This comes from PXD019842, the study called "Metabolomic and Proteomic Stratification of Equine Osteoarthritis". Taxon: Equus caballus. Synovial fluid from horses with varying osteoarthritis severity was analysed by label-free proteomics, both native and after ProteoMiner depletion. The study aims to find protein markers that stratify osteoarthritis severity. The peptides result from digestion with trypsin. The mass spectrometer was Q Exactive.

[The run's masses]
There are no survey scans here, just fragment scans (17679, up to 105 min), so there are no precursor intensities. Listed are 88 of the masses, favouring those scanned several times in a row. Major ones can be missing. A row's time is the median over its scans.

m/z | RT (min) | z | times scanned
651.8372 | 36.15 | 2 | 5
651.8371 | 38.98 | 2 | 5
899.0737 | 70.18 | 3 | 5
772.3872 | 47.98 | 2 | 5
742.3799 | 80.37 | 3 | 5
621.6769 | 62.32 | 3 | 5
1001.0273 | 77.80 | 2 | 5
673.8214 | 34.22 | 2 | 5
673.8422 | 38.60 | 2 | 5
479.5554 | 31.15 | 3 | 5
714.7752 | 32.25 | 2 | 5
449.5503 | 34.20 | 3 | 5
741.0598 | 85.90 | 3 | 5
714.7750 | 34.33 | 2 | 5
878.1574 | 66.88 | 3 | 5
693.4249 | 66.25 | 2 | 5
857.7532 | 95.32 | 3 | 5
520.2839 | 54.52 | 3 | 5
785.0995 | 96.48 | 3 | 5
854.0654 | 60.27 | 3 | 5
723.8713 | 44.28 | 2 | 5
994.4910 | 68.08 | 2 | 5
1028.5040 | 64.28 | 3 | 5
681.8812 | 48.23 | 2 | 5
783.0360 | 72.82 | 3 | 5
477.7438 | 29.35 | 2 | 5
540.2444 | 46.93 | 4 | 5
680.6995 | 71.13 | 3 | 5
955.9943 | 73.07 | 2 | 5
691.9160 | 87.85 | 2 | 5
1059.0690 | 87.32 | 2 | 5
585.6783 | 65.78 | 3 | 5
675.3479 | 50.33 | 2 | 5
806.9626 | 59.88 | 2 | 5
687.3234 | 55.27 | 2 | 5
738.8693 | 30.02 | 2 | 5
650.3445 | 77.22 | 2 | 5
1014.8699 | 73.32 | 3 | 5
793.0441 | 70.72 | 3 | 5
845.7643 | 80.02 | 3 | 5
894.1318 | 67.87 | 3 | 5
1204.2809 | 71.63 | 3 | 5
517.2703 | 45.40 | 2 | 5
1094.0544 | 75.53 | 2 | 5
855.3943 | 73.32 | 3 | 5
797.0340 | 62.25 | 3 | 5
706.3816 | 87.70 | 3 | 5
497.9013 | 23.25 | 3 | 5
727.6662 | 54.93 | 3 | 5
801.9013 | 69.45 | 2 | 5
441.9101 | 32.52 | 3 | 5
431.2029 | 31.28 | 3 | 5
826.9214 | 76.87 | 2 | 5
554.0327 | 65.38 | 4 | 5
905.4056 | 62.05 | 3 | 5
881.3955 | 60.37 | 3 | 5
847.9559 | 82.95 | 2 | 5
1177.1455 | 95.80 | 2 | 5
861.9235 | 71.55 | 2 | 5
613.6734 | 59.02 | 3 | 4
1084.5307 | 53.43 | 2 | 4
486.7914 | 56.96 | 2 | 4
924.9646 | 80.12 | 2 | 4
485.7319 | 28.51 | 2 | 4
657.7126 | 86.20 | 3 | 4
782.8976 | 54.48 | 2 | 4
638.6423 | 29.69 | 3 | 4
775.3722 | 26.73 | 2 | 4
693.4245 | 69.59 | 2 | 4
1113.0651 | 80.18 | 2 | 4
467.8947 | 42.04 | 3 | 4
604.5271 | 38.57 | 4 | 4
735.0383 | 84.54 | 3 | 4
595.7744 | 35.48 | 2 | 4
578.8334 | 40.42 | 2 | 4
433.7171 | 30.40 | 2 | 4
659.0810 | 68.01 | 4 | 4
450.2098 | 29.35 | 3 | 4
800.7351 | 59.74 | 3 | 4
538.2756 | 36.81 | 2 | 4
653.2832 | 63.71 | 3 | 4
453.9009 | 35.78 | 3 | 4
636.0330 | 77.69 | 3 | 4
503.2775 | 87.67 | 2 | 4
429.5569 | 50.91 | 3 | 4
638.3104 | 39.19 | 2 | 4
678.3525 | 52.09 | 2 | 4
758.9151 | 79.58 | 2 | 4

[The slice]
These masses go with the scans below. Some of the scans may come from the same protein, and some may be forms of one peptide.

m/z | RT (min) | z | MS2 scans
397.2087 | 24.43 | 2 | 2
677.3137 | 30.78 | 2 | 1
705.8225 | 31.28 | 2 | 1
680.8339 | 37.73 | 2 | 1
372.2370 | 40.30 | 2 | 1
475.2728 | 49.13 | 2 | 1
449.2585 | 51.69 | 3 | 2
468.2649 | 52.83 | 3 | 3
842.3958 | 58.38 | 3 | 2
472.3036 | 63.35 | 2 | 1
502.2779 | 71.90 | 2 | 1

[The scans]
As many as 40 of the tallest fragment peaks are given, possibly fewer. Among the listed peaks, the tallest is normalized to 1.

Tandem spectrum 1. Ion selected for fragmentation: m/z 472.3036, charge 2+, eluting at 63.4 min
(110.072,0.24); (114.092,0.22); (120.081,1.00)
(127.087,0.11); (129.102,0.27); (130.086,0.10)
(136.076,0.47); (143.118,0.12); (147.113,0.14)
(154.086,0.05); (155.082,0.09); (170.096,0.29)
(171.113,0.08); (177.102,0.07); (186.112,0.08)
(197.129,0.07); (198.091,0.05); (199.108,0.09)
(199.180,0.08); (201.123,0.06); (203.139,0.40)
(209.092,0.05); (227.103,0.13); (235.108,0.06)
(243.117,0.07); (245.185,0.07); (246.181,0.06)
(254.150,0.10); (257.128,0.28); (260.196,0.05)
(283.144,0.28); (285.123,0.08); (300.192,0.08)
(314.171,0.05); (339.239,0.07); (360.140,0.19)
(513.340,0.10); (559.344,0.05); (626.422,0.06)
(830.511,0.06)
Peak annotations: 147.113 y1, 260.196 y2, 513.340 y5, 626.422 y6, 830.511 y8, 171.113 b2, 129.102 y1-H2O, 130.086 y1-NH3, 143.118 a2, 254.150 int(GPV), 120.081 Imm-F
Call: LGFLGPVIK
Confidence: 0.95
Competing matches: n/a
From: Ceruloplasmin (CP, F6PQ46)

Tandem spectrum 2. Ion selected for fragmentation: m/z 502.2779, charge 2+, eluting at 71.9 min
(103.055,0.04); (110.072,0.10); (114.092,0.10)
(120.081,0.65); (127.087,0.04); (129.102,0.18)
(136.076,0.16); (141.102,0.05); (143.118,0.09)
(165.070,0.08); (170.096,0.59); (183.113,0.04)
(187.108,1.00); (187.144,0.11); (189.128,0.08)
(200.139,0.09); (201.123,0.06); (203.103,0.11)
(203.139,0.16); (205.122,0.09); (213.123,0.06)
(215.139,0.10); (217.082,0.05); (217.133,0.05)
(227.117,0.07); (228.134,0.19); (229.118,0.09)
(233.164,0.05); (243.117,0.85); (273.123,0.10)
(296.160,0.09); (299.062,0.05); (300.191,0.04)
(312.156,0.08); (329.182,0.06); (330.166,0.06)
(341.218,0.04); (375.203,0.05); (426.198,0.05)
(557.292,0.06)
Peak annotations: 187.108 y2, 229.118 b2, 330.166 b3, 557.292 b5, 312.156 b3-H2O, 201.123 a2, 329.182 int(TIN), 341.218 int(INL), 375.203 int(NLF), 120.081 Imm-F
Call: IDTINLFPA
Confidence: 0.95
Competing matches: n/a
From: Ceruloplasmin (CP, F6PQ46)

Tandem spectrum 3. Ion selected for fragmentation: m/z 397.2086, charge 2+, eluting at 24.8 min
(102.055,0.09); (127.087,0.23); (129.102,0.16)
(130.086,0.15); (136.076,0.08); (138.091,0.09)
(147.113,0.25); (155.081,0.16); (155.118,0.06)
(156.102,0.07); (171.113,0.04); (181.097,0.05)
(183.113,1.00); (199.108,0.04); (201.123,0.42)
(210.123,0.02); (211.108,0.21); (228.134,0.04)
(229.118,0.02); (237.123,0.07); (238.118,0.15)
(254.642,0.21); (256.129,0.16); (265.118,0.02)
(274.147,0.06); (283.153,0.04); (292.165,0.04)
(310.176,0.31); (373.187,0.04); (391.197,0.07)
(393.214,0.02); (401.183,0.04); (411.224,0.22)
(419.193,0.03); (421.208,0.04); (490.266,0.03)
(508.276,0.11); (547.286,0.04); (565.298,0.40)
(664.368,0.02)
Peak annotations: 147.113 y1, 310.176 y2, 411.224 y3, 508.276 y4, 254.642 y4++, 565.298 y5, 283.153 y5++, 664.368 y6, 229.118 b2, 129.102 y1-H2O, 130.086 y1-NH3, 292.165 y2-H2O, 393.214 y3-H2O, 490.266 y4-H2O, 547.286 y5-H2O, 274.147 y5-H2O++, 211.108 b2-H2O, 102.055 a1, 201.123 a2, 127.087 int(GP-CO), 155.081 int(GP), 171.113 int(PT-CO), 181.097 int(PT-H2O), 199.108 int(PT), 237.123 int(TY-CO), 238.118 int(GPT-H2O), 256.129 int(GPT), 265.118 int(TY), 419.193 int(GPTY), 136.076 Imm-Y
Call: EVGPTYK
Confidence: 0.99
Competing matches: n/a
From: Ceruloplasmin (CP, F6PQ46)

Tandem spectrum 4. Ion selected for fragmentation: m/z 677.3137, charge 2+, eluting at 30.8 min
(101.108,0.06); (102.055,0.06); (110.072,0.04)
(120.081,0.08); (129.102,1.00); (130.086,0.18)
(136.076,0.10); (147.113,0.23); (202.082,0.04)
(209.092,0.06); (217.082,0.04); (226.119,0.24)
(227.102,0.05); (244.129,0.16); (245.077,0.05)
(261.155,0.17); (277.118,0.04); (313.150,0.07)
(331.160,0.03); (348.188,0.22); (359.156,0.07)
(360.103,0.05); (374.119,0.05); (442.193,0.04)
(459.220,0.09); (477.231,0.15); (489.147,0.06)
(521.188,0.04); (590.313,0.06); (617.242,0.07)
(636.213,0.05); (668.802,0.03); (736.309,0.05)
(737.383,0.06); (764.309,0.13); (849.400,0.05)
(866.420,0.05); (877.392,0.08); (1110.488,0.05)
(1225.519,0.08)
Peak annotations: 147.113 y1, 261.155 y2, 348.188 y3, 477.231 y4, 590.313 y5, 737.383 y6, 866.420 y7, 1110.488 y9, 1225.519 y10, 244.129 b2, 359.156 b3, 617.242 b5, 764.309 b6, 877.392 b7, 129.102 y1-H2O, 130.086 y1-NH3, 459.220 y4-H2O, 849.400 y7-NH3, 226.119 b2-H2O, 227.102 b2-NH3, 101.108 a1, 331.160 a3, 668.802 precursor-NH3++, 202.082 int(SN), 217.082 int(ES), 245.077 int(DE), 277.118 int(EF), 360.103 int(DDE), 374.119 int(DEE), 489.147 int(DDEE), 521.188 int(DEEF), 102.055 Imm-E, 120.081 Imm-F
Call: KDDEEFIESNK
Confidence: 0.99
Competing matches: n/a
From: Ceruloplasmin (CP, F6PQ46)

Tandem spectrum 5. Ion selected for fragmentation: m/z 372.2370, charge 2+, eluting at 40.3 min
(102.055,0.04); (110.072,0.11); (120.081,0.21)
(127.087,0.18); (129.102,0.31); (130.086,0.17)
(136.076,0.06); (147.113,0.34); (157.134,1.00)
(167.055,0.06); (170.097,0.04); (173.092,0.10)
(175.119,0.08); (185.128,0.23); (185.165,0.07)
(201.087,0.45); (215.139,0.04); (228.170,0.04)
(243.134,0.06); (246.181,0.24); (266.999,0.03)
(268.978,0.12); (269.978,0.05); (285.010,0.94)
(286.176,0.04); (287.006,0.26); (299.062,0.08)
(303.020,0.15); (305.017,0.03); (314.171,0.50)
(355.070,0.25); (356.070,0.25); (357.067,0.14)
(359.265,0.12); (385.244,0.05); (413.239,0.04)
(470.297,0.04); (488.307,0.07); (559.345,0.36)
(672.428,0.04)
Peak annotations: 147.113 y1, 246.181 y2, 359.265 y3, 488.307 y4, 559.345 y5, 672.428 y6, 185.128 b2, 129.102 y1-H2O, 130.086 y1-NH3, 470.297 y4-H2O, 157.134 a2, 228.170 a3, 314.171 int(LAE), 413.239 int(AELV), 102.055 Imm-E
Call: ALAELVK
Confidence: 0.99
Competing matches: n/a
From: Albumin (ALB, P35747)

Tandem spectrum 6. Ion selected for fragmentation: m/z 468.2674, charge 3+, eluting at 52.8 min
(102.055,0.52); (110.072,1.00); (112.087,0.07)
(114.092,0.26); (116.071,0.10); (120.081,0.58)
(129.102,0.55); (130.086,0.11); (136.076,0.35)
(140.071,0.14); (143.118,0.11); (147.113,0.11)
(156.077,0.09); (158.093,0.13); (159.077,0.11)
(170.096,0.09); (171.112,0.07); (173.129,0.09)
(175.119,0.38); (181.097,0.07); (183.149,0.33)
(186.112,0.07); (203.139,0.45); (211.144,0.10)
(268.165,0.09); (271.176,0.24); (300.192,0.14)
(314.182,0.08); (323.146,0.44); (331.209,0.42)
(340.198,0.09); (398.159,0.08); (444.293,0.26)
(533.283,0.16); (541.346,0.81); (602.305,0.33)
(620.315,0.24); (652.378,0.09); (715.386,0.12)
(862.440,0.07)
Peak annotations: 175.119 y1, 331.209 y3, 444.293 y4, 541.346 y5, 271.176 y5++, 323.146 b3, 533.283 b5, 620.315 b6, 862.440 b8, 314.182 y3-NH3, 652.378 y6-H2O, 602.305 b6-H2O, 715.386 b7-H2O, 158.093 a2, 143.118 int(IG-CO), 171.112 int(IG), 183.149 int(PL-CO), 211.144 int(PL), 268.165 int(PIG), 102.055 Imm-E, 110.072 Imm-H, 112.087 Imm-R-NH3
Call: [+57.0215]-GAHPLSIEPIGVR
Confidence: 0.45
Competing matches: GAH[+57.0215]PLSIEPIGVR, probability 0.25; something unlisted, probability 0.30
From: Ceruloplasmin (CP, F6PQ46), if the peptide is right

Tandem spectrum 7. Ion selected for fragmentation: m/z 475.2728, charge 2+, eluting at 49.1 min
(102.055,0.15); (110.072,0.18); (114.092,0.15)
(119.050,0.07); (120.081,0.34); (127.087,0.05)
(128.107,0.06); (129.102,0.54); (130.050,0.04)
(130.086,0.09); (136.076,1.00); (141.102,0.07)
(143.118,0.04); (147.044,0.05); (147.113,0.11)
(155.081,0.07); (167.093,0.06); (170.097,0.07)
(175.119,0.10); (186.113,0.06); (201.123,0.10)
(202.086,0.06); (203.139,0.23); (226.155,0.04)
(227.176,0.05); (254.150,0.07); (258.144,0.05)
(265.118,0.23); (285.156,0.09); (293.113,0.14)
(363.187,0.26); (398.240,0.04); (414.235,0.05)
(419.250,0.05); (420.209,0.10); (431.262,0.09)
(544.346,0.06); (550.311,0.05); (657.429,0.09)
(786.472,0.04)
Peak annotations: 147.113 y1, 431.262 y4, 544.346 y5, 657.429 y6, 786.472 y7, 293.113 b2, 129.102 y1-H2O, 130.086 y1-NH3, 414.235 y4-NH3, 265.118 a2, 285.156 int(LGN), 398.240 int(LLGN), 102.055 Imm-E, 136.076 Imm-Y
Call: YELLGNIK
Confidence: 0.99
Competing matches: n/a
From: Ig-like domain-containing protein (A0A3Q2I4H3)

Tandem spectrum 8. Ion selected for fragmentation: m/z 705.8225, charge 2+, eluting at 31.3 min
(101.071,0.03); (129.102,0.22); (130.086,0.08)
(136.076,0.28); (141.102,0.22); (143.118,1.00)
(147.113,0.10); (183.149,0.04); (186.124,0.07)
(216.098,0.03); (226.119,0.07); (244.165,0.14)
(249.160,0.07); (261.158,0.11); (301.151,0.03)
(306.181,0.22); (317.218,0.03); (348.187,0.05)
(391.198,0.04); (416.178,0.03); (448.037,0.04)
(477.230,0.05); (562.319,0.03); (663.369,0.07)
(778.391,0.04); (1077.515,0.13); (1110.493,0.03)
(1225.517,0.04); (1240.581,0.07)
Against scan 4, this peptide measures about 57.02 Da heavier. The peaks in common include that scan's y1, y2, y3, y4, y9 and y10. Shifted by that mass: that scan's b2 to 301.151, b3 to 416.178.
Peak annotations: 147.113 y1, 261.158 y2, 348.187 y3, 477.230 y4, 1110.493 y9, 1225.517 y10, 186.124 b1, 301.151 b2, 416.178 b3, 129.102 y1-H2O, 130.086 y1-NH3
Call: [+57.0215]-KDDEEFIESNK
Confidence: 0.85
Competing matches: something unlisted, probability 0.15
From: Ceruloplasmin (CP, F6PQ46)

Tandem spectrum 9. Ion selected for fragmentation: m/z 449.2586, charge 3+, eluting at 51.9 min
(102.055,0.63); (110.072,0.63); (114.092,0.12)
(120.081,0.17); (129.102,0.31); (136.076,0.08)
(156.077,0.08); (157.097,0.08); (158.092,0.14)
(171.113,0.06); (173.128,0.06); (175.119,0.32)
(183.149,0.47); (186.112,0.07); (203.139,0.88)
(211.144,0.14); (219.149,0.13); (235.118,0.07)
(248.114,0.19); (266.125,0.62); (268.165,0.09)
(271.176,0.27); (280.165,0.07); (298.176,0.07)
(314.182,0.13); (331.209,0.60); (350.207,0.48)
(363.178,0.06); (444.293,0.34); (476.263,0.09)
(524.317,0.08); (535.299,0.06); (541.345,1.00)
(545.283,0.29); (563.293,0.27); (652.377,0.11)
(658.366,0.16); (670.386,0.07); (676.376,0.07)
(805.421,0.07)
Peak annotations: 175.119 y1, 331.209 y3, 444.293 y4, 541.345 y5, 271.176 y5++, 670.386 y6, 266.125 b3, 363.178 b4, 476.263 b5, 563.293 b6, 676.376 b7, 805.421 b8, 158.092 y1-NH3, 314.182 y3-NH3, 524.317 y5-NH3, 652.377 y6-H2O, 248.114 b3-H2O, 545.283 b6-H2O, 658.366 b7-H2O, 535.299 a6, 129.102 int(GV-CO), 157.097 int(GV), 171.113 int(IG), 183.149 int(PL-CO), 211.144 int(PL), 235.118 int(HP), 268.165 int(PIG), 280.165 int(PLS-H2O), 298.176 int(PLS), 102.055 Imm-E, 110.072 Imm-H
Call: GAHPLSIEPIGVR
Confidence: 0.99
Competing matches: n/a
From: Ceruloplasmin (CP, F6PQ46)

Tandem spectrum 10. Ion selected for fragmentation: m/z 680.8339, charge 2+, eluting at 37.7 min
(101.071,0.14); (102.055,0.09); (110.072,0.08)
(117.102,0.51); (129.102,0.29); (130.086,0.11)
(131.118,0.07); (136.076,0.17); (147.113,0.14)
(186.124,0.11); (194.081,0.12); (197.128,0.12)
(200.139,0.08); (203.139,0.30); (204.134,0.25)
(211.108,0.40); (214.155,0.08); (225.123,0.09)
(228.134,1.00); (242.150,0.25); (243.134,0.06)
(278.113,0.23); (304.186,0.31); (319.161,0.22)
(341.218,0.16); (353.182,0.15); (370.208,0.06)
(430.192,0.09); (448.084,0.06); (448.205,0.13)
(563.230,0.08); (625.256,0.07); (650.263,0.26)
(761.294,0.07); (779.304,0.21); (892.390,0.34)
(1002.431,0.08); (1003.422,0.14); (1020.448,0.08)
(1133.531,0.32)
Peak annotations: 147.113 y1, 204.134 y2, 319.161 y3, 448.205 y4, 563.230 y5, 650.263 y6, 779.304 y7, 892.390 y8, 1020.448 y9, 1133.531 y10, 228.134 b2, 341.218 b3, 129.102 y1-H2O, 130.086 y1-NH3, 186.124 y2-H2O, 430.192 y4-H2O, 761.294 y7-H2O, 1002.431 y9-H2O, 1003.422 y9-NH3, 211.108 b2-NH3, 200.139 a2, 214.155 int(QL-CO), 225.123 int(LE-H2O), 242.150 int(QL), 243.134 int(LE), 370.208 int(QLQ), 101.071 Imm-Q, 102.055 Imm-E
Call: VQLQLESDEDGK
Confidence: 0.99
Competing matches: n/a
From: a variant or close relative of Latherin (LATH, P82615)

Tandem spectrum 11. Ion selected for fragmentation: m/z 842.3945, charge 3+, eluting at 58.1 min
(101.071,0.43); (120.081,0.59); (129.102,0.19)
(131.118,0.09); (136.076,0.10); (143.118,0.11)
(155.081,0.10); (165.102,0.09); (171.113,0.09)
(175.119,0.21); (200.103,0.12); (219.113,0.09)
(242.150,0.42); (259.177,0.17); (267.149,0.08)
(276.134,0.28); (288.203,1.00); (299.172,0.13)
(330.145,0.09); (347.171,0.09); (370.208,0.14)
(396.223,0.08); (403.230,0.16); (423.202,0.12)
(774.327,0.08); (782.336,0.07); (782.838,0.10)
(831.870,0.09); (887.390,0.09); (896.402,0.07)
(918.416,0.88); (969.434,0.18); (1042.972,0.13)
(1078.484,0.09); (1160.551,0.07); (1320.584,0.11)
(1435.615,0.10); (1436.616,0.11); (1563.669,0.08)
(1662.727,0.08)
Peak annotations: 175.119 y1, 288.203 y2, 403.230 y3, 918.416 y8, 1160.551 y10, 1320.584 y11, 1435.615 y12, 1563.669 y13, 782.336 y13++, 1662.727 y14, 831.870 y14++, 969.434 y16++, 1042.972 y17++, 1078.484 y18++, 242.150 b3, 370.208 b4, 887.390 y15-NH3++, 101.071 a2, 143.118 int(GL-CO), 171.113 int(GL), 200.103 int(QA), 219.113 int(AF), 276.134 int(FQ), 299.172 int(GLQ), 347.171 int(QAF), 423.202 int(FFQ), 120.081 Imm-F, 782.838 y13++ isotope, 1436.616 y12 isotope
Call: AGLQAFFQVQDC[+57.0215]NKPSSEDDIR
Confidence: 0.99
Competing matches: n/a
From: Ceruloplasmin (CP, F6PQ46)

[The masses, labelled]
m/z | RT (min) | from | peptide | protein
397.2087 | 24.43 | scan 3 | EVGPTYK | Ceruloplasmin (F6PQ46)
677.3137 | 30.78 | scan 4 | KDDEEFIESNK | Ceruloplasmin (F6PQ46)
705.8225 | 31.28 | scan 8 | [+57.0215]-KDDEEFIESNK | Ceruloplasmin (F6PQ46)
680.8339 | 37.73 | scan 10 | VQLQLESDEDGK | a variant or close relative of LATH
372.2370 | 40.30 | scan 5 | ALAELVK | ALB
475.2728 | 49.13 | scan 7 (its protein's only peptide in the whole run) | YELLGNIK | Ig-like domain-containing protein (A0A3Q2I4H3) (rests on one peptide)
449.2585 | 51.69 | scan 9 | GAHPLSIEPIGVR | Ceruloplasmin (F6PQ46)
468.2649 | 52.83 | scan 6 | [+57.0215]-GAHPLSIEPIGVR (only a guess) | Ceruloplasmin (F6PQ46), if the peptide is right
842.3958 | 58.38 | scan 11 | AGLQAFFQVQDC[+57.0215]NKPSSEDDIR | Ceruloplasmin (F6PQ46)
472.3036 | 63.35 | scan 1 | LGFLGPVIK | Ceruloplasmin (F6PQ46)
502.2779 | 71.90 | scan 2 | IDTINLFPA | Ceruloplasmin (F6PQ46)

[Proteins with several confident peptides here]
- Scans 1, 2, 3, 4, 8, 9 and 11: 6 peptides of Ceruloplasmin (CP, F6PQ46). These scans cover residues 89-97, 310-318, 345-366, 468-480, 523-529 and 945-955 of its 1066 residues. Scan 6 may belong here too.